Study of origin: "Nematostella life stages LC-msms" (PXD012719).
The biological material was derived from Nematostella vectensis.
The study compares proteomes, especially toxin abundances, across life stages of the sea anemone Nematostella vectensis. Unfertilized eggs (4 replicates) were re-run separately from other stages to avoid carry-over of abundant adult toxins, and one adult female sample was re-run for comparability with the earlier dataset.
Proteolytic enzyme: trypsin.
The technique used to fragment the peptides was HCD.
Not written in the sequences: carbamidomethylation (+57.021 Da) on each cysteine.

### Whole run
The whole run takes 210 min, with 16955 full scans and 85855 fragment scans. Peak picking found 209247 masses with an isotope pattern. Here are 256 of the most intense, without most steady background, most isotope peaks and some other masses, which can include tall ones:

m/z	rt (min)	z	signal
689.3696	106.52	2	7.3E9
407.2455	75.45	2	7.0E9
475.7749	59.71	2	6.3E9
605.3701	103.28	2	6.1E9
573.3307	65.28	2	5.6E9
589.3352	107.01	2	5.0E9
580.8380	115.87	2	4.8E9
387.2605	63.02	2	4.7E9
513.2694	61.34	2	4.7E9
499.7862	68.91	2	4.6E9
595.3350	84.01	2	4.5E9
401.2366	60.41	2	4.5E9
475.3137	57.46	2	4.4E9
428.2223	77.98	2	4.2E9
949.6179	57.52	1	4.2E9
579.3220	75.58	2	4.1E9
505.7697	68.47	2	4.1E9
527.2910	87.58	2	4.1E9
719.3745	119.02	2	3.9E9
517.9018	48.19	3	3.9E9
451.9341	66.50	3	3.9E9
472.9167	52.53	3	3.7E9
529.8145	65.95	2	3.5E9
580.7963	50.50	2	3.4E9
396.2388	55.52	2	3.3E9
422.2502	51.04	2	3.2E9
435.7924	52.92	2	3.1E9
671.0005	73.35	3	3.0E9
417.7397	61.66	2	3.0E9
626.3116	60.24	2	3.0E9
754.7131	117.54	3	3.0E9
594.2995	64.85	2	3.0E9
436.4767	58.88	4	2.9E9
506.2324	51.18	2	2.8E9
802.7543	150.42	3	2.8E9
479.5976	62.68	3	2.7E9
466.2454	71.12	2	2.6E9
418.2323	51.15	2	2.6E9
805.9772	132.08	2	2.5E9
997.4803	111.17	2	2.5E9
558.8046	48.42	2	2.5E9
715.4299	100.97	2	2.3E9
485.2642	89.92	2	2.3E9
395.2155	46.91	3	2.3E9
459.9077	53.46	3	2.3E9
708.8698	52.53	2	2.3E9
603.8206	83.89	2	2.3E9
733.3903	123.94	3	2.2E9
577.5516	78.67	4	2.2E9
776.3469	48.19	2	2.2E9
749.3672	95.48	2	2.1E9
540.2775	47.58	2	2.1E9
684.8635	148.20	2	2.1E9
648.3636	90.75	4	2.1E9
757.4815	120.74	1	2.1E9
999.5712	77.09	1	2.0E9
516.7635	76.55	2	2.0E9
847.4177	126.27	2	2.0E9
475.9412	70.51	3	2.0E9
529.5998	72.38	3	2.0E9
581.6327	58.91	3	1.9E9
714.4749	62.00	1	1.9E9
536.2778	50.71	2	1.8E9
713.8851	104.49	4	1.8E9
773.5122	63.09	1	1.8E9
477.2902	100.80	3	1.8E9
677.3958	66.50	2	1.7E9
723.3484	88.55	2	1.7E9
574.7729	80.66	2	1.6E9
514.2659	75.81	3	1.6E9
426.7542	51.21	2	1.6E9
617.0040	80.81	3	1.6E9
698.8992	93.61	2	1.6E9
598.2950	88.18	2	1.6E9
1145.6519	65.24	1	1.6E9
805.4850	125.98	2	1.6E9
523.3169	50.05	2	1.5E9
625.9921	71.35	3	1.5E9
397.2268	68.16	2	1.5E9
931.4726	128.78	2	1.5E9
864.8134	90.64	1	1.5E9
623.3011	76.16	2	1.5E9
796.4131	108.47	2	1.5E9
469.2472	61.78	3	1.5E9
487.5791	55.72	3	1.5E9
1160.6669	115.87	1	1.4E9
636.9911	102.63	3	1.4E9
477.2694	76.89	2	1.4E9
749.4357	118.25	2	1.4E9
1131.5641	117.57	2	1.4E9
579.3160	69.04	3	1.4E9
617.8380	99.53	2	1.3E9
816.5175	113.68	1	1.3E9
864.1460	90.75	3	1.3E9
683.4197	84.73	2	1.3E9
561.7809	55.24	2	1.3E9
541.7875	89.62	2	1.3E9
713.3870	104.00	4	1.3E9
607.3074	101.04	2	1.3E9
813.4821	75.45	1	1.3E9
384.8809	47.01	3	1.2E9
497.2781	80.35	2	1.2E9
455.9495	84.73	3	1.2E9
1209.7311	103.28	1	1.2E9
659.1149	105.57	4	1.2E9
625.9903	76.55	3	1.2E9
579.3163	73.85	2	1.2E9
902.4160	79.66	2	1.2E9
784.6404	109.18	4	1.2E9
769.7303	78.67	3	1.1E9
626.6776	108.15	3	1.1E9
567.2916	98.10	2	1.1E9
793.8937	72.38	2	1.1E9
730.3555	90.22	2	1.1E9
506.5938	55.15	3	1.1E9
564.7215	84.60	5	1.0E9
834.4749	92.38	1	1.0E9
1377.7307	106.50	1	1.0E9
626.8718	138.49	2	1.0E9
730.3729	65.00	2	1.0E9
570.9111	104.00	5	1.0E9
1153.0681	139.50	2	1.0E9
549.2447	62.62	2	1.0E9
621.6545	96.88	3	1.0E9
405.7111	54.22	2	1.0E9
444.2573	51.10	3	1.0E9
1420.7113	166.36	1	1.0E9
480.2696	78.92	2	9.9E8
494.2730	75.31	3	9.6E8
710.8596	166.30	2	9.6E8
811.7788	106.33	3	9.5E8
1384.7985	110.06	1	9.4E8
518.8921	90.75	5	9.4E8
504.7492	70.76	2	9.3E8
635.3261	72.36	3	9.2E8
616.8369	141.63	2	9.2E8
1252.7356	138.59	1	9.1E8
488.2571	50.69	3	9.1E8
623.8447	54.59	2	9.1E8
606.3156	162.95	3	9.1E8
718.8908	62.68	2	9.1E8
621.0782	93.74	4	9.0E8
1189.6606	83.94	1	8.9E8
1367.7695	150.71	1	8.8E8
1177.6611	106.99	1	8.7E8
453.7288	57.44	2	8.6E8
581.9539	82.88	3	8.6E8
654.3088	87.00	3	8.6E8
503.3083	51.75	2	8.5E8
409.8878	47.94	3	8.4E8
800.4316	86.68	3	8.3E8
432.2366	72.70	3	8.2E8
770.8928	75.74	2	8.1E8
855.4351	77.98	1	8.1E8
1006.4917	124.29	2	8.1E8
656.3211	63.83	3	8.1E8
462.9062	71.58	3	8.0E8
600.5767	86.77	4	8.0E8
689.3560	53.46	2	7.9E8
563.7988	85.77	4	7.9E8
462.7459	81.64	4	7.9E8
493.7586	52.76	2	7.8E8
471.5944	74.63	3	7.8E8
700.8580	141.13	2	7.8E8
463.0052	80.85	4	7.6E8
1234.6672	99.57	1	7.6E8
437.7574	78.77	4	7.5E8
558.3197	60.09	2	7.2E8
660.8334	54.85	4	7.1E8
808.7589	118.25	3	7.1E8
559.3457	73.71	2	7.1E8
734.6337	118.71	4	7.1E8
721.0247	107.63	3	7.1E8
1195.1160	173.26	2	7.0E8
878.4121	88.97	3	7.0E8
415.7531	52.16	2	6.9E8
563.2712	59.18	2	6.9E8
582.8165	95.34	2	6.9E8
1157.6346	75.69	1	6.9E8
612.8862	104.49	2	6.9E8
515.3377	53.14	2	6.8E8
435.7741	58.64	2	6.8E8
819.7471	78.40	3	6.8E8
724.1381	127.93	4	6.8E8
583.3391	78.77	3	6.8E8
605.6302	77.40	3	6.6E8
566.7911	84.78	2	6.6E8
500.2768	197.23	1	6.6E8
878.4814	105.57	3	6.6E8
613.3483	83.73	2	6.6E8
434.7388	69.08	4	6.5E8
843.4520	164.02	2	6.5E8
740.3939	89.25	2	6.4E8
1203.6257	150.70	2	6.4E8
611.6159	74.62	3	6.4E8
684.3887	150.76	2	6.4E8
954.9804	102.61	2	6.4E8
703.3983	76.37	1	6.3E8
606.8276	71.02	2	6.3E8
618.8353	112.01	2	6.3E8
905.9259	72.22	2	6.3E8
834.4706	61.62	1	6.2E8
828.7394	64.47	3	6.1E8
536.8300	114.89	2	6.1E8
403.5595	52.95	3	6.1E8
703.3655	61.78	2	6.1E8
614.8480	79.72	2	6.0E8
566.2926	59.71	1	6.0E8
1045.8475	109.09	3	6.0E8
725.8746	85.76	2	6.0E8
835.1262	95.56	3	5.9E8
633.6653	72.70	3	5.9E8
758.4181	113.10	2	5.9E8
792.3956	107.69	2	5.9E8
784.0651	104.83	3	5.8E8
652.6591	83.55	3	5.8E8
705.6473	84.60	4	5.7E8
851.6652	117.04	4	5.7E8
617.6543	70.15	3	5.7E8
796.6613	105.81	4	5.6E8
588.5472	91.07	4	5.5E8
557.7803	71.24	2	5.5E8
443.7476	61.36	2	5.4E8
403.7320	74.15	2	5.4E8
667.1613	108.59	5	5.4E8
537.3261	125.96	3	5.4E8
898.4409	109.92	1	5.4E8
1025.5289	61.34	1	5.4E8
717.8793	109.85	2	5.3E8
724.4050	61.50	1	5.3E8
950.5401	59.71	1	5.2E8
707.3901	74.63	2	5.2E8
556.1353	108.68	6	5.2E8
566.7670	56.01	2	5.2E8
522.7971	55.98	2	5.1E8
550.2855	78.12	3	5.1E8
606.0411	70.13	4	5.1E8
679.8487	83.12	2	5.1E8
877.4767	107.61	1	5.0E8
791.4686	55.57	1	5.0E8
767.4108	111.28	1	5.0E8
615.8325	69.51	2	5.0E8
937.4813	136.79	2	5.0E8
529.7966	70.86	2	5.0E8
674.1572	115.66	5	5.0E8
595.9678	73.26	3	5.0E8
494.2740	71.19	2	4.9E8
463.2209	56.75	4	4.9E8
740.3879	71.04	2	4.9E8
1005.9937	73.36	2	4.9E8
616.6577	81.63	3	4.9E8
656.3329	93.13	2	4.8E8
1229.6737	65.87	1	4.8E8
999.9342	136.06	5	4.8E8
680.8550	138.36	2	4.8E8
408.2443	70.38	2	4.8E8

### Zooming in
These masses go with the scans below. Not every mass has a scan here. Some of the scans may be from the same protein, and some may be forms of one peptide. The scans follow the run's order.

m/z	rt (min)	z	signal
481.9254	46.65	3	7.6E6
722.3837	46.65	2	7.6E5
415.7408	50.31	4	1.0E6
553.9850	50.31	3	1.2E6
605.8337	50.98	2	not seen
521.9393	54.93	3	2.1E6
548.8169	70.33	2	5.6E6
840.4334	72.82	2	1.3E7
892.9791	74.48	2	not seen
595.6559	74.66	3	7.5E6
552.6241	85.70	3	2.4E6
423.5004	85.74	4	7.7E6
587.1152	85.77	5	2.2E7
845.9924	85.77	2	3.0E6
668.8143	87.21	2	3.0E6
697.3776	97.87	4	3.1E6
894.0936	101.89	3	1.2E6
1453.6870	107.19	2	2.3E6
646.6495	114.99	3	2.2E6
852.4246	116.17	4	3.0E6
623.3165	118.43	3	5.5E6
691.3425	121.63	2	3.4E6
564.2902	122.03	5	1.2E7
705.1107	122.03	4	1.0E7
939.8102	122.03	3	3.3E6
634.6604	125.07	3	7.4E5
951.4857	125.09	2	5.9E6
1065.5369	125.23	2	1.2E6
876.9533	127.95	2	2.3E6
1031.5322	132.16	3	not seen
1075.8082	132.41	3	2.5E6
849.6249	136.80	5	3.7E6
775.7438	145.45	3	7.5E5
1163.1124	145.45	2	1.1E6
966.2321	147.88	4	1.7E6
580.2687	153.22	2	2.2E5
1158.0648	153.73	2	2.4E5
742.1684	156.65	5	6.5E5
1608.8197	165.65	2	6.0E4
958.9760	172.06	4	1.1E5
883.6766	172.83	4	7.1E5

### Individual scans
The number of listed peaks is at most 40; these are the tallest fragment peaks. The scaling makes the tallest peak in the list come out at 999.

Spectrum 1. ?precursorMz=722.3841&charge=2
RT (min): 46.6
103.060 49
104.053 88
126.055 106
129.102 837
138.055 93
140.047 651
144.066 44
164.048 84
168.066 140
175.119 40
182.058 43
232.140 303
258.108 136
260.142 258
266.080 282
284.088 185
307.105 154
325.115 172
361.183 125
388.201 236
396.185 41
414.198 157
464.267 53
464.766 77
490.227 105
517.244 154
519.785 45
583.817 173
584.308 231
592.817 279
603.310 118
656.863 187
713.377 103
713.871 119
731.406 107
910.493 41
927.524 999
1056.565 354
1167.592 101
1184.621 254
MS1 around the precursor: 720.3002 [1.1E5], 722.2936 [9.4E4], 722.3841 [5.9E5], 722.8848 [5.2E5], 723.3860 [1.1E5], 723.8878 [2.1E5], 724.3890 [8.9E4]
Best candidate: MKQEPVKIEEGR
Match confidence: 0.99
Protein: Uncharacterized protein (NEMVEDRAFT_v1g243859, A7S9Y5)
Assignments: 175.119 [y1], 232.140 [y2], 361.183 [y3], 490.227 [y4], 603.310 [y5], 731.406 [y6], 927.524 [y8], 464.267 [y8^2+], 1056.565 [y9], 1184.621 [y10], 592.817 [y10^2+], 656.863 [y11^2+], 260.142 [b2], 388.201 [b3], 517.244 [b4], 910.493 [y8-NH3], 519.785 [y9-H2O^2+], 1167.592 [y10-NH3], 583.817 [y10-H2O^2+], 584.308 [y10-NH3^2+], 713.871 [precursor-NH3^2+], 258.108 [internal QE], 104.053 [M immonium]

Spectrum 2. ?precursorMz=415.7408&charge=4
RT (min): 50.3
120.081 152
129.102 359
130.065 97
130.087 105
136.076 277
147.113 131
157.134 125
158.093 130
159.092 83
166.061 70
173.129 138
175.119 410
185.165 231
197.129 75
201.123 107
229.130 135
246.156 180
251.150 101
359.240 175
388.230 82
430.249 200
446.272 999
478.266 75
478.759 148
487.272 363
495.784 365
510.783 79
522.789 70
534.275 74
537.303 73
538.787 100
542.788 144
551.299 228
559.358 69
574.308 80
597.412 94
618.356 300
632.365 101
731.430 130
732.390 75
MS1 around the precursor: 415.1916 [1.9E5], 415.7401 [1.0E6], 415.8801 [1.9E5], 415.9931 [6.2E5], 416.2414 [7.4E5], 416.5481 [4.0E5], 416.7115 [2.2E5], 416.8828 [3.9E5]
Best candidate: QIRPHVQNQISIAR
Match confidence: 0.99
Protein: CNNM transmembrane domain-containing protein (NEMVEDRAFT_v1g219848, A7SZ75)
Assignments: 175.119 [y1], 246.156 [y2], 359.240 [y3], 446.272 [y4], 559.358 [y5], 632.365 [b5], 731.430 [b6], 430.249 [b7^2+], 487.272 [b8^2+], 551.299 [b9^2+], 158.093 [y1-NH3], 229.130 [y2-NH3], 478.266 [b8-H2O^2+], 478.759 [b8-NH3^2+], 542.788 [b9-NH3^2+], 173.129 [internal IS-CO], 201.123 [internal IS]

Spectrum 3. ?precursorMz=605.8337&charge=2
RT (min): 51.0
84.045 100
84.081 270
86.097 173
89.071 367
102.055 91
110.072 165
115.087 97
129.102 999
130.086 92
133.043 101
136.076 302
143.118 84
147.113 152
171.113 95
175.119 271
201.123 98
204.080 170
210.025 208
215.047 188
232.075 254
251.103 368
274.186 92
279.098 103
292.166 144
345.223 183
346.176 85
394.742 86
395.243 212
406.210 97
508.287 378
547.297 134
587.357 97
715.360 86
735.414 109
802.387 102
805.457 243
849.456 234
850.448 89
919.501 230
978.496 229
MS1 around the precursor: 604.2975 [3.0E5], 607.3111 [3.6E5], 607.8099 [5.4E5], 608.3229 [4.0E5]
Best candidate: YKNPTVYAVR
Match confidence: 0.99
Protein: Ig-like domain-containing protein (NEMVEDRAFT_v1g241044, A7RVU3)
Assignments: 175.119 [y1], 274.186 [y2], 345.223 [y3], 508.287 [y4], 805.457 [y7], 919.501 [y8], 292.166 [b2], 406.210 [b3], 84.081 [K-NH3 immonium], 136.076 [Y immonium]

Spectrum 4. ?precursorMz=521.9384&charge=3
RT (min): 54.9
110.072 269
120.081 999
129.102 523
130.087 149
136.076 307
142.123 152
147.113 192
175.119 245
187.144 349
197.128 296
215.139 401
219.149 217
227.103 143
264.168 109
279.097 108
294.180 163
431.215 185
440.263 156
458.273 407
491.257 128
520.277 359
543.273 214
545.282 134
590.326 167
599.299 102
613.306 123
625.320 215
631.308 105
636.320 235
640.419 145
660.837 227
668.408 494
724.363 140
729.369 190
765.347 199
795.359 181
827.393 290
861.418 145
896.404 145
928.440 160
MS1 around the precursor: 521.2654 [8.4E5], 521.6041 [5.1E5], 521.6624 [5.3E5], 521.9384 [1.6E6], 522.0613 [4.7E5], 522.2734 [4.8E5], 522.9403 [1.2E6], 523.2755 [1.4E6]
Best candidate: RITSPLMESSSVEK
Match confidence: 0.90
Protein: Proteasome subunit alpha type (NEMVEDRAFT_v1g168163, A7S9Y7)
Assignments: 147.113 [y1], 636.320 [y6], 896.404 [y8], 458.273 [b4], 668.408 [b6], 129.102 [y1-H2O], 130.087 [y1-NH3], 440.263 [b4-H2O], 543.273 [b10-NH3^2+]

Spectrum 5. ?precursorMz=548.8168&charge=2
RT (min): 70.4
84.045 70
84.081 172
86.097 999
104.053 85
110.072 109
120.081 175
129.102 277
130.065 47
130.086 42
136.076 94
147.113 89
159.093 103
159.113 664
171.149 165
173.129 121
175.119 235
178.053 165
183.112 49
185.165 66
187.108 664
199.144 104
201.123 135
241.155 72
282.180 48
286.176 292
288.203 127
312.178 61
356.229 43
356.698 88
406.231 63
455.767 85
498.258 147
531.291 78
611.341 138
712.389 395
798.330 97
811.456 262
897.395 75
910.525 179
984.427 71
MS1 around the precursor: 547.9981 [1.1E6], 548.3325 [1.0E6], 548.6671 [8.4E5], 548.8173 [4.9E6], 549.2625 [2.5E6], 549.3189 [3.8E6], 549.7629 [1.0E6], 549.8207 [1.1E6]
Best candidate: SVVVTLWHR
Match confidence: 0.99
Protein: Ig-like domain-containing protein (NEMVEDRAFT_v1g241044, A7RVU3)
Assignments: 175.119 [y1], 312.178 [y2], 498.258 [y3], 611.341 [y4], 712.389 [y5], 356.698 [y5^2+], 811.456 [y6], 406.231 [y6^2+], 910.525 [y7], 455.767 [y7^2+], 187.108 [b2], 286.176 [b3], 159.113 [a2], 171.149 [internal VV-CO], 173.129 [internal VT-CO], 183.112 [internal VT-H2O], 199.144 [internal VV], 201.123 [internal VT], 86.097 [L/I immonium], 110.072 [H immonium], 159.093 [W immonium]

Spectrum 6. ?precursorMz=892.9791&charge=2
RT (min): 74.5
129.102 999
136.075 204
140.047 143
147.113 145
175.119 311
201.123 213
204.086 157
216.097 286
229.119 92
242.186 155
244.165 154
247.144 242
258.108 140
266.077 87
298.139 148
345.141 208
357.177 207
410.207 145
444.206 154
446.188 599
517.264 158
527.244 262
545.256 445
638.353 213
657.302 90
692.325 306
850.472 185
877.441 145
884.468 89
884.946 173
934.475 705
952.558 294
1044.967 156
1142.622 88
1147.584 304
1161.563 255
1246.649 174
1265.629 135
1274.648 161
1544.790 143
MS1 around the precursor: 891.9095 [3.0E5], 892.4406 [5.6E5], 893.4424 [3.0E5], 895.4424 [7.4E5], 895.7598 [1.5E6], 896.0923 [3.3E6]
Best candidate: KYFVVNVPHAPEIDR at M+1
Match confidence: 0.80
Other candidates: none of these (prob. 0.20)
Protein: Ig-like domain-containing protein (NEMVEDRAFT_v1g241044, A7RVU3), if the peptide is right
Assignments: 175.119 [y1], 934.475 [y8], 1147.584 [y10], 1246.649 [y11], 850.472 [b7], 410.207 [y7-H2O^2+], 298.139 [internal APE], 136.075 [Y immonium]

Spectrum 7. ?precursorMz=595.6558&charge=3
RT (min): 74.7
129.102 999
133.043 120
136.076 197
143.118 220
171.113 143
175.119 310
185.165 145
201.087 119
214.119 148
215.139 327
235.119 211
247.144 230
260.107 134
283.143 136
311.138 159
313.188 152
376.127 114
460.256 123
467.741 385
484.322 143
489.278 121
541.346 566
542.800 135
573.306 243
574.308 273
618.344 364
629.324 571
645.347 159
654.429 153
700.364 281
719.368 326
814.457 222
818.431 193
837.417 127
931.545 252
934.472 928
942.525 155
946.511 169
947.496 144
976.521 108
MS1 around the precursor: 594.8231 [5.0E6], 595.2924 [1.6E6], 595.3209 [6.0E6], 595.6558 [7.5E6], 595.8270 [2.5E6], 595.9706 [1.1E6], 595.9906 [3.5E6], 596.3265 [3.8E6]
Best candidate: KYFVVNVPHAPEIDR at M+1
Match confidence: 0.90
Protein: Ig-like domain-containing protein (NEMVEDRAFT_v1g241044, A7RVU3)
Assignments: 175.119 [y1], 629.324 [y5], 700.364 [y6], 837.417 [y7], 934.472 [y8], 467.741 [y8^2+], 542.800 [b9^2+], 313.188 [internal VVN], 460.256 [internal FVVN], 136.076 [Y immonium]

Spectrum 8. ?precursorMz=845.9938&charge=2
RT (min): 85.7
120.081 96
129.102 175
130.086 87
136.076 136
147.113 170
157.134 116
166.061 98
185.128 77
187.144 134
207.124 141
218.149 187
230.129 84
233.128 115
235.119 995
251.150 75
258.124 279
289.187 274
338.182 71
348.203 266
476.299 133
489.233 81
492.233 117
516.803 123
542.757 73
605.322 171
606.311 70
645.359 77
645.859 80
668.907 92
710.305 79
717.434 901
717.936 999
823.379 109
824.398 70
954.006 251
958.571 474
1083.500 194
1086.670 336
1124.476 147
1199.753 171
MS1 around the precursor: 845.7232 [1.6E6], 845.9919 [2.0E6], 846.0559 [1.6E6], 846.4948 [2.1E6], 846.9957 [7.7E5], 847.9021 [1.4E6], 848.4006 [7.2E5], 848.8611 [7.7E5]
Best candidate: AWPHIKPIFQAIAAK
Match confidence: 0.99
Protein: 6-phosphogluconate dehydrogenase, decarboxylating (NEMVEDRAFT_v1g230495, A7SLT6)
Assignments: 147.113 [y1], 218.149 [y2], 289.187 [y3], 958.571 [y9], 1086.670 [y10], 1199.753 [y11], 668.907 [y12^2+], 717.434 [y13^2+], 258.124 [b2], 492.233 [b4], 605.322 [b5], 645.359 [b11^2+], 129.102 [y1-H2O], 130.086 [y1-NH3], 230.129 [a2], 157.134 [internal AI-CO], 185.128 [internal AI], 207.124 [internal PH-CO], 235.119 [internal PH], 251.150 [internal HI], 348.203 [internal PHI], 476.299 [internal PHIK], 120.081 [F immonium], 645.859 [b11^2+ iso1], 717.936 [y13^2+ iso1]

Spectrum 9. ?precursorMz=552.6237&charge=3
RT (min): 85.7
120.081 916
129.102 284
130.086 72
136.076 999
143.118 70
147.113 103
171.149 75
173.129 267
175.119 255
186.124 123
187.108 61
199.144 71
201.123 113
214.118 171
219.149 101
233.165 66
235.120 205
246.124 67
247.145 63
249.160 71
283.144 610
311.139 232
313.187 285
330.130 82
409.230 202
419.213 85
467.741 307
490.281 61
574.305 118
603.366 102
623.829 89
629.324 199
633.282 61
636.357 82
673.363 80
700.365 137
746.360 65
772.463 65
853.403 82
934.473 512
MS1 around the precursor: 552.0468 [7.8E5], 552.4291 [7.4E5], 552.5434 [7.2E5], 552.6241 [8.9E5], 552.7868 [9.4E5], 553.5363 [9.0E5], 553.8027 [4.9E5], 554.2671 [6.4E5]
Best candidate: YFVVNVPHAPEIDR
Match confidence: 0.99
Protein: Ig-like domain-containing protein (NEMVEDRAFT_v1g241044, A7RVU3)
Assignments: 175.119 [y1], 629.324 [y5], 700.365 [y6], 419.213 [y7^2+], 934.473 [y8], 467.741 [y8^2+], 623.829 [y11^2+], 673.363 [y12^2+], 311.139 [b2], 283.144 [a2], 171.149 [internal VV-CO], 186.124 [internal VN-CO], 199.144 [internal VV], 214.118 [internal VN], 219.149 [internal FV-CO], 235.120 [internal PH], 247.145 [internal FV], 313.187 [internal VVN], 120.081 [F immonium], 136.076 [Y immonium]

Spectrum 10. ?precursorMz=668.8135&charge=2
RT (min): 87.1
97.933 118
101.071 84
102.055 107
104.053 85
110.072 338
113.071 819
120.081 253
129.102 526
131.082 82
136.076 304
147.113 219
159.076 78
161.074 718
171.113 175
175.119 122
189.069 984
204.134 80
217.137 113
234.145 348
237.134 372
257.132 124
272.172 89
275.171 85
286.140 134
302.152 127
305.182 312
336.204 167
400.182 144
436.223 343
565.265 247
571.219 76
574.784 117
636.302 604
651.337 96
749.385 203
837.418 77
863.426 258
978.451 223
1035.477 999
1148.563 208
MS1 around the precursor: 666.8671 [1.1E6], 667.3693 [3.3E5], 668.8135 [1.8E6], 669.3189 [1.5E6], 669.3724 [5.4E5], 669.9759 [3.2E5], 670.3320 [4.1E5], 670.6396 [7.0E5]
Best candidate: GMLGDNLAEMASK
Match confidence: 0.99
Protein: 4-hydroxy-4-methyl-2-oxoglutarate aldolase (NEMVEDRAFT_v1g131218, A7STJ3)
Assignments: 147.113 [y1], 234.145 [y2], 305.182 [y3], 436.223 [y4], 565.265 [y5], 636.302 [y6], 749.385 [y7], 863.426 [y8], 978.451 [y9], 1035.477 [y10], 1148.563 [y11], 574.784 [y11^2+], 189.069 [b2], 302.152 [b3], 129.102 [y1-H2O], 571.219 [b6-NH3], 161.074 [a2], 131.082 [internal AS-CO], 159.076 [internal AS], 171.113 [internal LG], 286.140 [internal LGD], 400.182 [internal LGDN], 102.055 [E immonium], 104.053 [M immonium]

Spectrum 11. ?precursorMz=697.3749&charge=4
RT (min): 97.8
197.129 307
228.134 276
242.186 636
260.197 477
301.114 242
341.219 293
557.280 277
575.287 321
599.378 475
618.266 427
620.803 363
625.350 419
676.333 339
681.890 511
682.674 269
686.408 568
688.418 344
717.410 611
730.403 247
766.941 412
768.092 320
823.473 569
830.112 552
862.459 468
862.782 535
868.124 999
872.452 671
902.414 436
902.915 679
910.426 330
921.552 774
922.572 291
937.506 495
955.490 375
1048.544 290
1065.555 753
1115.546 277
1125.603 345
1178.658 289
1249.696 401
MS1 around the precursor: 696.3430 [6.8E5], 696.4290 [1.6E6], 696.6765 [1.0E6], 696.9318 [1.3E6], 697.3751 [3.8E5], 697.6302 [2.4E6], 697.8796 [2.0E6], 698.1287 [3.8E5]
Best candidate: AINGEDGCKPVLVAIALQNHSPEILK
Match confidence: 0.99
Protein: Proteasome assembly chaperone 3 (psmg3, A7SP74)
Assignments: 260.197 [y2], 599.378 [y5], 686.408 [y6], 823.473 [y7], 937.506 [y8], 1065.555 [y9], 1178.658 [y10], 1249.696 [y11], 625.350 [y11^2+], 681.890 [y12^2+], 717.410 [y13^2+], 766.941 [y14^2+], 921.552 [y17^2+], 768.092 [y21^3+], 830.112 [y23^3+], 868.124 [y24^3+], 242.186 [y2-H2O], 1048.544 [y9-NH3], 197.129 [internal PV], 228.134 [internal IN], 301.114 [internal NGE]

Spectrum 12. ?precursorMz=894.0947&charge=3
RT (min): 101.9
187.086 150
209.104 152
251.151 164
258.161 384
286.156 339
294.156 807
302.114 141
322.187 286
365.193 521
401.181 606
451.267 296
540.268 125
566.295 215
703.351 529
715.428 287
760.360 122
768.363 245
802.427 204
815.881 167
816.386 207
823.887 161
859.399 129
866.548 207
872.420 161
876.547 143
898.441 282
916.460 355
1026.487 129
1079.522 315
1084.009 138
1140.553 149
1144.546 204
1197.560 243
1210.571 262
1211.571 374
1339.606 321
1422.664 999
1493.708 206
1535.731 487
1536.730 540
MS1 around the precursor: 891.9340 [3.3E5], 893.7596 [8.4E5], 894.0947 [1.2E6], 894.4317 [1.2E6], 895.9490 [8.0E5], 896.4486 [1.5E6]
Best candidate: VWDLNMEKQPVEMYNVHDYLR at M+1
Match confidence: 0.98
Protein: Serine/threonine-protein phosphatase 2A 55 kDa regulatory subunit B (NEMVEDRAFT_v1g192352, A7SQ97)
Assignments: 451.267 [y3], 566.295 [y4], 703.351 [y5], 802.427 [y6], 916.460 [y7], 1079.522 [y8], 540.268 [y8^2+], 1210.571 [y9], 1339.606 [y10], 1535.731 [y12], 768.363 [y12^2+], 1026.487 [y16^2+], 1197.560 [y19^2+], 286.156 [b2], 401.181 [b3], 1144.546 [b9], 898.441 [y7-H2O], 823.887 [y13-NH3^2+], 258.161 [a2], 302.114 [internal WD], 1211.571 [y9 iso1], 1536.730 [y12 iso1]

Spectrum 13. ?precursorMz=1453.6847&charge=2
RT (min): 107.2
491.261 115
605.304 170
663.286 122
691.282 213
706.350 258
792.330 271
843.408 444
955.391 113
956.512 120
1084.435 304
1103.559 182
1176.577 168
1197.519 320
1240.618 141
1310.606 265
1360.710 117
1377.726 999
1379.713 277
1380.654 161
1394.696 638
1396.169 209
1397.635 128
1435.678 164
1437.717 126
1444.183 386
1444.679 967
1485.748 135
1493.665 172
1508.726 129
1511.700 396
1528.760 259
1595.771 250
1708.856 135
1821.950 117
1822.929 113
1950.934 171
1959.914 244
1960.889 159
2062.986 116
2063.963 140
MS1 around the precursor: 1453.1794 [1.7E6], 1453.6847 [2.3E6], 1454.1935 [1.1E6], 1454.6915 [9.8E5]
Best candidate: DYFGAHTYELLSNPGHFIHTNWTGK at M+1
Match confidence: 0.99
Protein: 6-phosphogluconate dehydrogenase, decarboxylating (NEMVEDRAFT_v1g230495, A7SLT6)
Assignments: 491.261 [y4], 605.304 [y5], 706.350 [y6], 843.408 [y7], 1103.559 [y9], 1240.618 [y10], 1394.696 [y12], 1508.726 [y13], 1595.771 [y14], 1708.856 [y15], 1821.950 [y16], 1176.577 [y20^2+], 691.282 [b6], 792.330 [b7], 955.391 [b8], 1084.435 [b9], 1197.519 [b10], 1310.606 [b11], 1397.635 [b12], 1493.665 [b13-H2O], 663.286 [a6], 1444.183 [precursor-H2O^2+], 1444.679 [precursor-NH3^2+]

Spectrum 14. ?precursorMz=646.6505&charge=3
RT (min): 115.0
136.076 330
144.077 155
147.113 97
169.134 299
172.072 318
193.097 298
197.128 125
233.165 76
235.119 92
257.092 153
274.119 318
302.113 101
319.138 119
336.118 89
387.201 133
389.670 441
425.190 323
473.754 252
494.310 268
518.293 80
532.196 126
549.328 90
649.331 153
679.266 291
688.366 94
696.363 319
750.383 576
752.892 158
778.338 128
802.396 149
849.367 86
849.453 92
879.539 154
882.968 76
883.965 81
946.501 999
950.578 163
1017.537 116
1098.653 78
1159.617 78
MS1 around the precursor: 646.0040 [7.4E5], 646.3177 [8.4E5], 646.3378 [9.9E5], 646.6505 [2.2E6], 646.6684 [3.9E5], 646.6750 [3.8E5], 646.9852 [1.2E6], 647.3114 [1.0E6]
Best candidate: unknown

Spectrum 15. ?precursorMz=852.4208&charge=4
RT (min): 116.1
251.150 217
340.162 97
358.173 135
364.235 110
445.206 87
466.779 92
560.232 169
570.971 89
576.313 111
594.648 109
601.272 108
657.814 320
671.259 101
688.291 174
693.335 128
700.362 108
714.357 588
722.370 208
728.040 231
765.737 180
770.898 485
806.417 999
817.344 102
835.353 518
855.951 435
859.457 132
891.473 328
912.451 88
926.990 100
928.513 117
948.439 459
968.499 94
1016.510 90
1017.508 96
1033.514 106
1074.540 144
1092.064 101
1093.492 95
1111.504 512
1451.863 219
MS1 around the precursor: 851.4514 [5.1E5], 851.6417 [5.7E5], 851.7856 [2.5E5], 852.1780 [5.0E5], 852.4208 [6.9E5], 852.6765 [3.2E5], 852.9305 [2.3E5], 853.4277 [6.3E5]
Best candidate: ILHTAWHPNEDIIAVAATN[Deamidated]NLYLFQDSHTT
Match confidence: 0.50
Other candidates: ILHTAWHPNEDIIAVAATNN[Deamidated]LYLFQDSHTT (prob. 0.40)
The peaks do not settle the modification site.
Protein: Serine/threonine-protein phosphatase 2A 55 kDa regulatory subunit B (NEMVEDRAFT_v1g192352, A7SQ97)
Assignments under the best match: 358.173 [y3], 445.206 [y4], 560.232 [y5], 688.291 [y6], 835.353 [y7], 948.439 [y8], 1111.504 [y9], 364.235 [b3], 859.457 [b7], 657.814 [b11^2+], 714.357 [b12^2+], 770.898 [b13^2+], 806.417 [b14^2+], 855.951 [b15^2+], 570.971 [b15^3+], 891.473 [b16^2+], 594.648 [b16^3+], 926.990 [b17^2+], 340.162 [y3-H2O], 671.259 [y6-NH3], 817.344 [y7-H2O], 1093.492 [y9-H2O], 968.499 [b18-H2O^2+], 251.150 [internal LH]

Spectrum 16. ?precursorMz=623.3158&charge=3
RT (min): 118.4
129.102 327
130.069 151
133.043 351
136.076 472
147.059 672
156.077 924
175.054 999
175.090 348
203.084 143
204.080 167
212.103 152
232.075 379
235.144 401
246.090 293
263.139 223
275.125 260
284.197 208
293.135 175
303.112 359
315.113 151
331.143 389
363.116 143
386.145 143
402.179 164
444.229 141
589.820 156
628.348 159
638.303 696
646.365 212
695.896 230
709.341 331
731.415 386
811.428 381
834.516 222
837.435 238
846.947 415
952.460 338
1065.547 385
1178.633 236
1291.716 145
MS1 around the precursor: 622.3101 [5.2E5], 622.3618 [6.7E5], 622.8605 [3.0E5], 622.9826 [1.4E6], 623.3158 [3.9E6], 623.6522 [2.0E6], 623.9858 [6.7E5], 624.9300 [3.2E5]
Best candidate: no peptide assigned

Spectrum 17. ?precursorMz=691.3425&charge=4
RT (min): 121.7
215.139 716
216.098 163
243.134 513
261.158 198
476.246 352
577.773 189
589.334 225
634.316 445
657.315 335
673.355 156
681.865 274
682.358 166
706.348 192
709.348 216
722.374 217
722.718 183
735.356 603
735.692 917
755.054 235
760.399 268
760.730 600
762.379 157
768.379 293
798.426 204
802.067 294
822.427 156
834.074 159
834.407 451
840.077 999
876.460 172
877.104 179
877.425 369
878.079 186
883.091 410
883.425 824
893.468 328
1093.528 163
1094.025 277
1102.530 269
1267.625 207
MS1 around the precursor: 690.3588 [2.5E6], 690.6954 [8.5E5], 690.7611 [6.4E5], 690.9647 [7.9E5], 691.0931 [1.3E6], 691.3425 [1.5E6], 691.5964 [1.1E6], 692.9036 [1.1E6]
Best candidate: IENTVSYILGELDEREREEFYR at M+2
Match confidence: 0.60
Other candidates: none of these (prob. 0.40)
Protein: V-type proton ATPase subunit D (NEMVEDRAFT_v1g104847, A7S4Z2), if the peptide is right
Assignments: 657.315 [y9^2+], 706.348 [y16^3+], 1102.530 [y17^2+], 735.356 [y17^3+], 768.379 [y18^3+], 802.067 [y19^3+], 840.077 [y20^3+], 883.091 [y21^3+], 243.134 [b2], 1093.528 [y17-H2O^2+], 1094.025 [y17-NH3^2+], 215.139 [a2], 216.098 [internal NT], 735.692 [y17^3+ iso1], 883.425 [y21^3+ iso1]

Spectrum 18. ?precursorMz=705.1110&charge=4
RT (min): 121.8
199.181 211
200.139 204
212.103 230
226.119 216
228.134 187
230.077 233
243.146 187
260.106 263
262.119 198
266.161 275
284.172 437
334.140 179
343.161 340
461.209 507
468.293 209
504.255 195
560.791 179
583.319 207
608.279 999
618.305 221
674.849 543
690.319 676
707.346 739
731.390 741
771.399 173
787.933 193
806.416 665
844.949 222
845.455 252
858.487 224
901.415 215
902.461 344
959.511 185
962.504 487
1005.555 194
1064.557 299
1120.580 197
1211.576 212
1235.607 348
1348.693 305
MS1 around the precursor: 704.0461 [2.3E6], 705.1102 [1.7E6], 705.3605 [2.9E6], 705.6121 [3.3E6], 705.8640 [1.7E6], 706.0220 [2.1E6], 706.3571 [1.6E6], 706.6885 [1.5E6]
Best candidate: DAFNKNPNLDNLLLDDFFKDAIHK
Match confidence: 0.99
Protein: 6-phosphogluconate dehydrogenase, decarboxylating (NEMVEDRAFT_v1g230495, A7SLT6)
Assignments: 284.172 [y2], 468.293 [y4], 583.319 [y5], 858.487 [y7], 1005.555 [y8], 1120.580 [y9], 560.791 [y9^2+], 1235.607 [y10], 618.305 [y10^2+], 1348.693 [y11], 674.849 [y11^2+], 731.390 [y12^2+], 787.933 [y13^2+], 844.949 [y14^2+], 902.461 [y15^2+], 1064.557 [y18^2+], 334.140 [b3], 690.319 [b6], 901.415 [b8], 266.161 [y2-H2O], 200.139 [internal NL-CO], 212.103 [internal NP], 228.134 [internal NL], 230.077 [internal DN], 243.146 [internal NK], 262.119 [internal FN], 343.161 [internal NLD], 504.255 [internal FNKN], 845.455 [y14^2+ iso1]

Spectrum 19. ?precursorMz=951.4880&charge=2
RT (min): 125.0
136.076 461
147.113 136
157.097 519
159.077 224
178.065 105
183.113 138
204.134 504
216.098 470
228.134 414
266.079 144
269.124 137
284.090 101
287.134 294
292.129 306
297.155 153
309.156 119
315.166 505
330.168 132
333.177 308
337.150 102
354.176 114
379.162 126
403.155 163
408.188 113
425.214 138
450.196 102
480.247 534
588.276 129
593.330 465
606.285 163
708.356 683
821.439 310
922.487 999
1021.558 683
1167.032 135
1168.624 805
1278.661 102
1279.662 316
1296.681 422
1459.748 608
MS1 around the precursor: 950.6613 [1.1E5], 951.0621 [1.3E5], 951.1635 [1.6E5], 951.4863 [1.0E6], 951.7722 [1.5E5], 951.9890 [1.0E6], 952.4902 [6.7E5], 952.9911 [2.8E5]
Best candidate: GVASQYQFVTIDLFEGK
Match confidence: 0.99
Protein: Apple domain-containing protein (NEMVEDRAFT_v1g244226, A7SC13)
Assignments: 147.113 [y1], 204.134 [y2], 333.177 [y3], 480.247 [y4], 593.330 [y5], 708.356 [y6], 821.439 [y7], 922.487 [y8], 1021.558 [y9], 1168.624 [y10], 1296.681 [y11], 1459.748 [y12], 157.097 [b2], 228.134 [b3], 315.166 [b4], 606.285 [b6], 1278.661 [y11-H2O], 1279.662 [y11-NH3], 297.155 [b4-H2O], 425.214 [b5-H2O], 588.276 [b6-H2O], 159.077 [internal AS], 216.098 [internal SQ], 269.124 [internal ASQ-H2O], 287.134 [internal ASQ], 292.129 [internal QY], 330.168 [internal TID], 379.162 [internal SQY], 450.196 [internal ASQY], 136.076 [Y immonium]

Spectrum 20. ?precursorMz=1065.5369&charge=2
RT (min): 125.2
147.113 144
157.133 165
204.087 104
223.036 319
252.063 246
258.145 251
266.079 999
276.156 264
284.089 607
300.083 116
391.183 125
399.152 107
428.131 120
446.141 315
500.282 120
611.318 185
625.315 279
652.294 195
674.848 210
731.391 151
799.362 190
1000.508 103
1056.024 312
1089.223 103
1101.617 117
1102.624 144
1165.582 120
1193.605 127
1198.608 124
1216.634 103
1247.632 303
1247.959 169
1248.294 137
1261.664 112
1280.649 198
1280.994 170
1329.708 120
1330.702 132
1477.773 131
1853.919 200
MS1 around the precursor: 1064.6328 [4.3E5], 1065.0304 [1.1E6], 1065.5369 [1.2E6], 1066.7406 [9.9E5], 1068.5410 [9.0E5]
Best candidate: EGAMSRPFGVALLFGGFDEK at M+2
Match confidence: 0.90
Protein: Proteasome subunit alpha type (NEMVEDRAFT_v1g168163, A7S9Y7)
Assignments: 147.113 [y1], 276.156 [y2], 391.183 [y3], 652.294 [y6], 799.362 [y7], 1329.708 [b13], 258.145 [y2-H2O], 1853.919 [y17-NH3], 1198.608 [b12-H2O], 1056.024 [precursor-NH3^2+], 1330.702 [b13 iso1]

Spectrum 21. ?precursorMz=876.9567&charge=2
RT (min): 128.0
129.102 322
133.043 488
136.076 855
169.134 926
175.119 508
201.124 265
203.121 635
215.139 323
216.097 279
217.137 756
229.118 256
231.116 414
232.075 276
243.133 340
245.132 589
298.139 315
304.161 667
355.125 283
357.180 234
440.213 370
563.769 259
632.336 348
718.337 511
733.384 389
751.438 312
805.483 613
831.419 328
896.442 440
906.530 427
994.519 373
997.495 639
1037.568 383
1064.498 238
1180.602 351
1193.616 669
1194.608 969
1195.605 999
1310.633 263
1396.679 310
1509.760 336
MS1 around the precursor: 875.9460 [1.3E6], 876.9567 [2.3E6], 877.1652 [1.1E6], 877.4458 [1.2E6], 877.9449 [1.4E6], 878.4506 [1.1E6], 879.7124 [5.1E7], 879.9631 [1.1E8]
Best candidate: IENTVSYILGELDER at M+2
Match confidence: 0.90
Protein: V-type proton ATPase subunit D (NEMVEDRAFT_v1g104847, A7S4Z2)
Assignments: 175.119 [y1], 304.161 [y2], 718.337 [y6], 831.419 [y7], 1194.608 [y10], 243.133 [b2], 357.180 [b3], 440.213 [b4-H2O], 215.139 [a2], 136.076 [Y immonium], 1195.605 [y10 iso1]

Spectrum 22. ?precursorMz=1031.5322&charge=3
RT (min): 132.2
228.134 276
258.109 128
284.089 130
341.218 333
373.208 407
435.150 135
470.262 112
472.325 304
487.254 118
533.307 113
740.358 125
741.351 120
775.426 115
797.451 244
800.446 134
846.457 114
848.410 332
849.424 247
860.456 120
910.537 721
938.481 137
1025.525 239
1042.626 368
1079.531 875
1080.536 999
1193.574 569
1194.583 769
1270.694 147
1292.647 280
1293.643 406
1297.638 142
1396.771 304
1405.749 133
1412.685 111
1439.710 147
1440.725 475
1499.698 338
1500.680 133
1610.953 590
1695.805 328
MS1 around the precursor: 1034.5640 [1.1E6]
Best candidate: KDNVAGVLLPIFEPVSDGTNSYELTGLSR at M+1
Match confidence: 0.90
Protein: V-type proton ATPase subunit D (NEMVEDRAFT_v1g104847, A7S4Z2)
Assignments: 533.307 [y5], 775.426 [y7], 938.481 [y8], 1025.525 [y9], 1297.638 [y12], 1412.685 [y13], 1499.698 [y14], 1695.805 [y16], 848.410 [y16^2+], 797.451 [b8], 910.537 [b9], 1396.771 [b13], 741.351 [y14-H2O^2+], 228.134 [internal VAG], 341.218 [internal AGVL], 487.254 [internal PIFE]

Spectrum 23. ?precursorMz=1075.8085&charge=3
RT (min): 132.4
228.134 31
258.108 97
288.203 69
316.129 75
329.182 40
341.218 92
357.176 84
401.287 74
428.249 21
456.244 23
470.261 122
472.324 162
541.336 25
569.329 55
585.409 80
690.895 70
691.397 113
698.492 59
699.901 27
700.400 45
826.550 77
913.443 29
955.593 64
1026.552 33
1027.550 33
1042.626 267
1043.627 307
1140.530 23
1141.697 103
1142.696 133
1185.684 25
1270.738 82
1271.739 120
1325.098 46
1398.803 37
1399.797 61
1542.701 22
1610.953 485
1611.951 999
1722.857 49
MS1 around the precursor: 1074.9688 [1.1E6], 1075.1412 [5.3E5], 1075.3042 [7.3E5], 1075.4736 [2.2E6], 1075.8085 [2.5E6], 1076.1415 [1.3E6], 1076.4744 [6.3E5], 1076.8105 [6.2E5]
Best candidate: WEMQPSWFYGSPANPSMWRPFESYDK at M+2
Match confidence: 0.60
Other candidates: none of these (prob. 0.40)
Protein: Ig-like domain-containing protein (NEMVEDRAFT_v1g241044, A7RVU3), if the peptide is right
Assignments: 1542.701 [y12], 1325.098 [y22^2+], 316.129 [b2]

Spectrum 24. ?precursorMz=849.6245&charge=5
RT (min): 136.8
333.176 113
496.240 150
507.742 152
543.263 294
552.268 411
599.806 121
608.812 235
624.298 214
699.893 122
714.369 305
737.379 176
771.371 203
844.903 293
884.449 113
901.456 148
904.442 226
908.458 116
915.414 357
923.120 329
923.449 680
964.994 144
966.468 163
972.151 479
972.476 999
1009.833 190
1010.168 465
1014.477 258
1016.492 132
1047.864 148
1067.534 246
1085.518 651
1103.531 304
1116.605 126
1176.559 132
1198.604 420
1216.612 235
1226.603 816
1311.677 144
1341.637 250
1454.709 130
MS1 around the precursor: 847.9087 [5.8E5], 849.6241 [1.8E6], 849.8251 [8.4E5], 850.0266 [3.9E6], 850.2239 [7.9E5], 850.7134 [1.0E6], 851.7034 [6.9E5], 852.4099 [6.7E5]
Best candidate: EGAMSRPFGVALLFGGFDEKGPQLFHLDPSGTFIQYDAK at M+1
Match confidence: 0.90
Protein: Proteasome subunit alpha type (NEMVEDRAFT_v1g168163, A7S9Y7)
Assignments: 333.176 [y3], 496.240 [y4], 624.298 [y5], 737.379 [y6], 884.449 [y7], 1226.603 [y11], 1341.637 [y12], 1454.709 [y13], 1067.534 [y19^2+], 923.120 [y25^3+], 1009.833 [y27^3+], 1103.531 [b11], 552.268 [b11^2+], 1216.612 [b12], 608.812 [b12^2+], 915.414 [b9-H2O], 1014.477 [b10-H2O], 507.742 [b10-H2O^2+], 1085.518 [b11-H2O], 543.263 [b11-H2O^2+], 1198.604 [b12-H2O], 599.806 [b12-H2O^2+], 1311.677 [b13-H2O], 923.449 [y25^3+ iso1], 1010.168 [y27^3+ iso1]

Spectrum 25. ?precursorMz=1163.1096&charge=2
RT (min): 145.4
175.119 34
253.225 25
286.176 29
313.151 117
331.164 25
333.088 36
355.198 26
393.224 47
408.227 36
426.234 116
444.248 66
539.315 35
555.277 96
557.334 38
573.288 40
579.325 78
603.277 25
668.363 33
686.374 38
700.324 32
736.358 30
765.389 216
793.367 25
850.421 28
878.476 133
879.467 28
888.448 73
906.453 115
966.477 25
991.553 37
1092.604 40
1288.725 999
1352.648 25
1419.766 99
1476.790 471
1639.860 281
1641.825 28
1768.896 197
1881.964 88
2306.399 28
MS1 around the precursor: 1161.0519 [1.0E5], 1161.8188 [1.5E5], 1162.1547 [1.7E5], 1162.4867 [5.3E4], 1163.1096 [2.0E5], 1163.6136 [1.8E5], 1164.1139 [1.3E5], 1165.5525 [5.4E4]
Best candidate: TAISALEYGMPVTLIGESVFAR
Match confidence: 0.99
Protein: 6-phosphogluconate dehydrogenase, decarboxylating (NEMVEDRAFT_v1g230495, A7SLT6)
Assignments: 175.119 [y1], 393.224 [y3], 579.325 [y5], 765.389 [y7], 878.476 [y8], 991.553 [y9], 1092.604 [y10], 1288.725 [y12], 1419.766 [y13], 1476.790 [y14], 1639.860 [y15], 1768.896 [y16], 1881.964 [y17], 286.176 [b3], 444.248 [b5], 557.334 [b6], 686.374 [b7], 906.453 [b9], 355.198 [b4-H2O], 426.234 [b5-H2O], 539.315 [b6-H2O], 668.363 [b7-H2O], 888.448 [b9-H2O]

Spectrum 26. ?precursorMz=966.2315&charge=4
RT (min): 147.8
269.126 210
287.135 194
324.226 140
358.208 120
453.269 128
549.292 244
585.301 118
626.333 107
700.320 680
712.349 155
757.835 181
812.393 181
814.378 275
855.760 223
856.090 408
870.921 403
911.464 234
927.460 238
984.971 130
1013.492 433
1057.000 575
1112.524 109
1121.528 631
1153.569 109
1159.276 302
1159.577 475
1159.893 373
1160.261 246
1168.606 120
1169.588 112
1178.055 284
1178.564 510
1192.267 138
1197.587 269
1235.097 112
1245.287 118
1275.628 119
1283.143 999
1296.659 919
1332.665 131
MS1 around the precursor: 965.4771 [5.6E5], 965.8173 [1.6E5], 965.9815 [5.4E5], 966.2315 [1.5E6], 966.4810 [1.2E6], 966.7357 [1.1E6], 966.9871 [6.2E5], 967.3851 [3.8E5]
Best candidate: AGSAVDAFIDHLVPLLESGDIIIDGGNSEYKDSMRR at M+1
Match confidence: 0.90
Protein: 6-phosphogluconate dehydrogenase, decarboxylating (NEMVEDRAFT_v1g230495, A7SLT6)
Assignments: 549.292 [y4], 700.320 [y12^2+], 757.835 [y13^2+], 814.378 [y14^2+], 870.921 [y15^2+], 927.460 [y16^2+], 984.971 [y17^2+], 1013.492 [y18^2+], 1057.000 [y19^2+], 1121.528 [y20^2+], 1178.055 [y21^2+], 1283.143 [y23^2+], 855.760 [y23^3+], 1332.665 [y24^2+], 1192.267 [y32^3+], 287.135 [b4], 1197.587 [b12], 1296.659 [b13], 1112.524 [y20-H2O^2+], 269.126 [b4-H2O], 1169.588 [a12], 324.226 [internal PLL], 453.269 [internal PLLE], 856.090 [y23^3+ iso1], 1178.564 [y21^2+ iso1]

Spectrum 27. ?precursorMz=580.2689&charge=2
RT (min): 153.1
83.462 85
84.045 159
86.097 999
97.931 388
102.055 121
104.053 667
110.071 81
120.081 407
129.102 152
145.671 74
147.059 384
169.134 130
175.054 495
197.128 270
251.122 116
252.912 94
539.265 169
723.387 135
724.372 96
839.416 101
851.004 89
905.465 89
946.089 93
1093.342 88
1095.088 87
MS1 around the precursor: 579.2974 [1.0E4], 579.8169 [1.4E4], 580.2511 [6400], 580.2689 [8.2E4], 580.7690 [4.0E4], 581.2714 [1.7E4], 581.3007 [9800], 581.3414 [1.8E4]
Best candidate: unidentified

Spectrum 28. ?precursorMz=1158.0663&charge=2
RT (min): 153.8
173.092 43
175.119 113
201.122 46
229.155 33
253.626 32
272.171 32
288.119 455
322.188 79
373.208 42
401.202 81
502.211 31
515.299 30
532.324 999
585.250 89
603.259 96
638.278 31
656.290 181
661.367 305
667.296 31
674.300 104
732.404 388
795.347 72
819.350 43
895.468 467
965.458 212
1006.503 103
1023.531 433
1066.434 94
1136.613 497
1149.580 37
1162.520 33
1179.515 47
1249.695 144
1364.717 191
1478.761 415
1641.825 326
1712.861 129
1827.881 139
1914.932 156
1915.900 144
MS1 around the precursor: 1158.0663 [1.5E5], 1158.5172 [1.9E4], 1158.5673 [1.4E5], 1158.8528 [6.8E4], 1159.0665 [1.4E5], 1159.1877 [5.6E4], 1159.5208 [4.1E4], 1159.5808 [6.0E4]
Best candidate: TADLSDAYNDILQYAEPIFR
Match confidence: 0.99
Protein: 4-hydroxy-4-methyl-2-oxoglutarate aldolase (NEMVEDRAFT_v1g131218, A7STJ3)
Assignments: 175.119 [y1], 322.188 [y2], 532.324 [y4], 661.367 [y5], 732.404 [y6], 895.468 [y7], 1023.531 [y8], 1136.613 [y9], 1249.695 [y10], 1364.717 [y11], 1478.761 [y12], 1641.825 [y13], 1712.861 [y14], 1827.881 [y15], 1914.932 [y16], 173.092 [b2], 288.119 [b3], 401.202 [b4], 603.259 [b6], 674.300 [b7], 1066.434 [b10], 1179.515 [b11], 515.299 [y4-NH3], 1006.503 [y8-NH3], 585.250 [b6-H2O], 656.290 [b7-H2O], 819.350 [b8-H2O], 373.208 [a4], 201.122 [internal LS]

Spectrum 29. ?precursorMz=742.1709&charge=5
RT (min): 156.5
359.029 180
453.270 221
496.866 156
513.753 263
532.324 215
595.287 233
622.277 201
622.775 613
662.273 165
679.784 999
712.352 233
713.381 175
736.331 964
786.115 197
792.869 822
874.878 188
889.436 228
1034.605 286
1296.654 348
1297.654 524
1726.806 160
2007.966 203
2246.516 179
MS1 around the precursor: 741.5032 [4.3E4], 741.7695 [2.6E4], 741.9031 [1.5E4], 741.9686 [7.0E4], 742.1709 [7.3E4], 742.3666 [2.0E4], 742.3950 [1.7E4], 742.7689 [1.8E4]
Best candidate: AGSAVDAFIDHLVPLLESGDIIIDGGNSEYKDSMR at M+2
Match confidence: 0.60
Other candidates: none of these (prob. 0.40)
Protein: 6-phosphogluconate dehydrogenase, decarboxylating (NEMVEDRAFT_v1g230495, A7SLT6), if the peptide is right
Assignments: 622.277 [y11^2+], 679.784 [y12^2+], 736.331 [y13^2+], 792.869 [y14^2+], 1296.654 [b13], 2007.966 [b20], 453.270 [internal PLLE], 622.775 [y11^2+ iso1], 1297.654 [b13 iso1]

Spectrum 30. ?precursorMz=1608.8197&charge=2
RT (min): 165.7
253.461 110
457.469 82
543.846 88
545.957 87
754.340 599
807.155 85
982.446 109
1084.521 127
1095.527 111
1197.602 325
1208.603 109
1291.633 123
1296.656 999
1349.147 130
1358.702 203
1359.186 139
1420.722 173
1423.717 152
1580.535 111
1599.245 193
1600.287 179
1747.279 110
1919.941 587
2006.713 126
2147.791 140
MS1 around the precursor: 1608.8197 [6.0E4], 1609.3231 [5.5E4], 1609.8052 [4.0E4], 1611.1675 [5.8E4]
Best candidate: AGSAVDAFIDHLVPLLESGDIIIDGGNSEYK at M+1
Match confidence: 0.60
Other candidates: none of these (prob. 0.40)
Protein: 6-phosphogluconate dehydrogenase, decarboxylating (NEMVEDRAFT_v1g230495, A7SLT6), if the peptide is right
Assignments: 754.340 [y7], 982.446 [y9], 1095.527 [y10], 1208.603 [y11], 1919.941 [y18], 1084.521 [b11], 1197.602 [b12], 1296.656 [b13]

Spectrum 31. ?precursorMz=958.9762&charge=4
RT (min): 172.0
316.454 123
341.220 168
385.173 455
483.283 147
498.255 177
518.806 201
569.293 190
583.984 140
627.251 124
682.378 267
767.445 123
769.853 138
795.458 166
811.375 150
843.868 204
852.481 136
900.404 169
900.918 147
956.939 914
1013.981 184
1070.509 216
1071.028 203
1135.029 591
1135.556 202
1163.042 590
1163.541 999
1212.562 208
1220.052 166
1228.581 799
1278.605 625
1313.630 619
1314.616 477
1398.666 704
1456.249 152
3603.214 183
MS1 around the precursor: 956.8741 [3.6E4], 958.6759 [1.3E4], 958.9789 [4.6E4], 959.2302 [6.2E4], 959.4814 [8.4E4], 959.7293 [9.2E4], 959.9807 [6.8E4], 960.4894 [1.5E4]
Best candidate: [Acetyl]-AEPTADIALIGLAVMGQNIILNMNDHGYVVCAHNR
Match confidence: 0.90
Protein: 6-phosphogluconate dehydrogenase, decarboxylating (NEMVEDRAFT_v1g230495, A7SLT6)
Assignments: 1212.562 [y10], 843.868 [y14^2+], 900.404 [y15^2+], 956.939 [y16^2+], 1070.509 [y18^2+], 1163.042 [y20^2+], 1228.581 [y21^2+], 1313.630 [y23^2+], 1398.666 [y25^2+], 627.251 [b6], 811.375 [b8], 1220.052 [y21-NH3^2+], 498.255 [internal PTADI], 569.293 [internal PTADIA], 1163.541 [y20^2+ iso1]

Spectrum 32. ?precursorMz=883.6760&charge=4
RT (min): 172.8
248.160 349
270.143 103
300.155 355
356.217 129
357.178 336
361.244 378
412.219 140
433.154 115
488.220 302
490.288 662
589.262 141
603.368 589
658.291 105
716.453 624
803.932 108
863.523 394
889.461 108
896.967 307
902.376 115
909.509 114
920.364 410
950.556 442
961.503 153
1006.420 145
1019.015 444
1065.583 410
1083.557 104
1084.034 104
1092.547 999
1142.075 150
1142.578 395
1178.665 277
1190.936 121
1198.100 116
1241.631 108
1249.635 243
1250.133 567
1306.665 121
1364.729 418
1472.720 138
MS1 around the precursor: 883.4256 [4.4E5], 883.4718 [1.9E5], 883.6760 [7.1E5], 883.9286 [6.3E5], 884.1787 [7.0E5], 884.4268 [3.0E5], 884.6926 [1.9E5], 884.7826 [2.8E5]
Best candidate: DALGMTSDEISQVFDEWNKGELDSFLIEITK at M+1
Match confidence: 0.90
Other candidates: DALGMTSDEISQ[Deamidated]VFDEWNKGELDSFLIEITK (prob. 0.10)
A deamidated peptide is hard to tell from a heavier isotope of the unmodified one.
Protein: 6-phosphogluconate dehydrogenase, decarboxylating (NEMVEDRAFT_v1g230495, A7SLT6)
Assignments under the best match: 248.160 [y2], 361.244 [y3], 490.288 [y4], 603.368 [y5], 716.453 [y6], 863.523 [y7], 950.556 [y8], 1065.583 [y9], 1178.665 [y10], 1364.729 [y12], 803.932 [y14^2+], 896.967 [y15^2+], 961.503 [y16^2+], 1019.015 [y17^2+], 1092.547 [y18^2+], 1142.075 [y19^2+], 1249.635 [y21^2+], 300.155 [b3], 357.178 [b4], 488.220 [b5], 589.262 [b6], 920.364 [b9], 1083.557 [y18-H2O^2+], 1084.034 [y18-NH3^2+], 658.291 [b7-H2O], 356.217 [internal LIE], 433.154 [internal TSDE], 1142.578 [y19^2+ iso1], 1250.133 [y21^2+ iso1]

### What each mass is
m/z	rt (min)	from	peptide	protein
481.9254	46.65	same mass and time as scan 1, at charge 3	MKQEPVKIEEGR	Uncharacterized protein (A7S9Y5)
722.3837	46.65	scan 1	MKQEPVKIEEGR	Uncharacterized protein (A7S9Y5)
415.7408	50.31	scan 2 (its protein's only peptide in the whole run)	QIRPHVQNQISIAR	CNNM transmembrane domain-containing protein (A7SZ75) (rests on one peptide)
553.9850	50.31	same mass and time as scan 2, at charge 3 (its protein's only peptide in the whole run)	QIRPHVQNQISIAR	CNNM transmembrane domain-containing protein (A7SZ75) (rests on one peptide)
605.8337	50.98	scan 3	YKNPTVYAVR	Ig-like domain-containing protein (A7RVU3)
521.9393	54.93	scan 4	RITSPLMESSSVEK	Proteasome subunit alpha type (A7S9Y7)
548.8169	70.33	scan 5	SVVVTLWHR	Ig-like domain-containing protein (A7RVU3)
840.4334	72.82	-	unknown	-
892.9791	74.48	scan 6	KYFVVNVPHAPEIDR at M+1 (uncertain)	Ig-like domain-containing protein (A7RVU3), if the peptide is right
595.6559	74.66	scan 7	KYFVVNVPHAPEIDR at M+1	Ig-like domain-containing protein (A7RVU3)
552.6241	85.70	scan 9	YFVVNVPHAPEIDR	Ig-like domain-containing protein (A7RVU3)
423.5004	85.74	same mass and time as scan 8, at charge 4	AWPHIKPIFQAIAAK	6-phosphogluconate dehydrogenase, decarboxylating (A7SLT6)
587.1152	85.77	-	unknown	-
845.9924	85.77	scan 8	AWPHIKPIFQAIAAK	6-phosphogluconate dehydrogenase, decarboxylating (A7SLT6)
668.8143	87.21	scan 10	GMLGDNLAEMASK	4-hydroxy-4-methyl-2-oxoglutarate aldolase (A7STJ3)
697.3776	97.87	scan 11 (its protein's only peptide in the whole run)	AINGEDGCKPVLVAIALQNHSPEILK	psmg3 (rests on one peptide)
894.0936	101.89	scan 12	VWDLNMEKQPVEMYNVHDYLR at M+1	Serine/threonine-protein phosphatase 2A 55 kDa regulatory subunit B (A7SQ97)
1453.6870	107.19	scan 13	DYFGAHTYELLSNPGHFIHTNWTGK at M+1	6-phosphogluconate dehydrogenase, decarboxylating (A7SLT6)
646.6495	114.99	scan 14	unknown	-
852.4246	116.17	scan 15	ILHTAWHPNEDIIAVAATN[Deamidated]NLYLFQDSHTT (site uncertain)	Serine/threonine-protein phosphatase 2A 55 kDa regulatory subunit B (A7SQ97)
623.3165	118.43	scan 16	unknown	-
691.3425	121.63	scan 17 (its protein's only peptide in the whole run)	IENTVSYILGELDEREREEFYR at M+2 (uncertain)	V-type proton ATPase subunit D (A7S4Z2), if the peptide is right (rests on one peptide)
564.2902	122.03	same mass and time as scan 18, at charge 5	DAFNKNPNLDNLLLDDFFKDAIHK	6-phosphogluconate dehydrogenase, decarboxylating (A7SLT6)
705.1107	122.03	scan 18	DAFNKNPNLDNLLLDDFFKDAIHK	6-phosphogluconate dehydrogenase, decarboxylating (A7SLT6)
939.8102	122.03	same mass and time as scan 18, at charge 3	DAFNKNPNLDNLLLDDFFKDAIHK	6-phosphogluconate dehydrogenase, decarboxylating (A7SLT6)
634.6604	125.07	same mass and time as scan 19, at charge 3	GVASQYQFVTIDLFEGK	Apple domain-containing protein (A7SC13)
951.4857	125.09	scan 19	GVASQYQFVTIDLFEGK	Apple domain-containing protein (A7SC13)
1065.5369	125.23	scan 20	EGAMSRPFGVALLFGGFDEK at M+2	Proteasome subunit alpha type (A7S9Y7)
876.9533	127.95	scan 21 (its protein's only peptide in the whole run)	IENTVSYILGELDER at M+2	V-type proton ATPase subunit D (A7S4Z2) (rests on one peptide)
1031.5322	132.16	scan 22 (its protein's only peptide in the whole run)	KDNVAGVLLPIFEPVSDGTNSYELTGLSR at M+1	V-type proton ATPase subunit D (A7S4Z2) (rests on one peptide)
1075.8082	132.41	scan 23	WEMQPSWFYGSPANPSMWRPFESYDK at M+2 (uncertain)	Ig-like domain-containing protein (A7RVU3), if the peptide is right
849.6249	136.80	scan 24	EGAMSRPFGVALLFGGFDEKGPQLFHLDPSGTFIQYDAK at M+1	Proteasome subunit alpha type (A7S9Y7)
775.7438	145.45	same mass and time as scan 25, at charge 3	TAISALEYGMPVTLIGESVFAR	6-phosphogluconate dehydrogenase, decarboxylating (A7SLT6)
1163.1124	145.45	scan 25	TAISALEYGMPVTLIGESVFAR	6-phosphogluconate dehydrogenase, decarboxylating (A7SLT6)
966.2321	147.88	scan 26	AGSAVDAFIDHLVPLLESGDIIIDGGNSEYKDSMRR at M+1	6-phosphogluconate dehydrogenase, decarboxylating (A7SLT6)
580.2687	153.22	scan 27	unknown	-
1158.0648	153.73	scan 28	TADLSDAYNDILQYAEPIFR	4-hydroxy-4-methyl-2-oxoglutarate aldolase (A7STJ3)
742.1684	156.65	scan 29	AGSAVDAFIDHLVPLLESGDIIIDGGNSEYKDSMR at M+2 (uncertain)	6-phosphogluconate dehydrogenase, decarboxylating (A7SLT6), if the peptide is right
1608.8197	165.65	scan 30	AGSAVDAFIDHLVPLLESGDIIIDGGNSEYK at M+1 (uncertain)	6-phosphogluconate dehydrogenase, decarboxylating (A7SLT6), if the peptide is right
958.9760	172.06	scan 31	[Acetyl]-AEPTADIALIGLAVMGQNIILNMNDHGYVVCAHNR	6-phosphogluconate dehydrogenase, decarboxylating (A7SLT6)
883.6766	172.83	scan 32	DALGMTSDEISQVFDEWNKGELDSFLIEITK at M+1	6-phosphogluconate dehydrogenase, decarboxylating (A7SLT6)

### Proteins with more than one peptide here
- Scans 3, 5, 7 and 9: 4 peptides of Ig-like domain-containing protein (NEMVEDRAFT_v1g241044, A7RVU3). These scans cover residues 37-46, 61-69 and 342-356 of its 464 residues. Scans 6 and 23 may belong here too.
- Scans 4, 20 and 24: 3 peptides of Proteasome subunit alpha type (NEMVEDRAFT_v1g168163, A7S9Y7). These scans cover residues 53-66 and 130-168 of its 242 residues.
- Scans 8, 13, 18, 25, 26, 31 and 32: 7 peptides of 6-phosphogluconate dehydrogenase, decarboxylating (NEMVEDRAFT_v1g230495, A7SLT6). These scans cover residues 2-36, 79-114, 151-165, 208-238, 268-289, 379-402 and 449-473 of its 484 residues. Scans 29 and 30 may belong here too.
- Scans 10 and 28: 2 peptides of 4-hydroxy-4-methyl-2-oxoglutarate aldolase (NEMVEDRAFT_v1g131218, A7STJ3). These scans cover residues 5-24 and 72-84 of its 165 residues.
- Scans 12 and 15: 2 peptides of Serine/threonine-protein phosphatase 2A 55 kDa regulatory subunit B (NEMVEDRAFT_v1g192352, A7SQ97). These scans cover residues 308-328 and 417-446 of its 446 residues.
- Scans 21 and 22: 2 peptides of V-type proton ATPase subunit D (NEMVEDRAFT_v1g104847, A7S4Z2). These scans cover residues 97-125 and 179-193 of its 217 residues. Scan 17 may belong here too.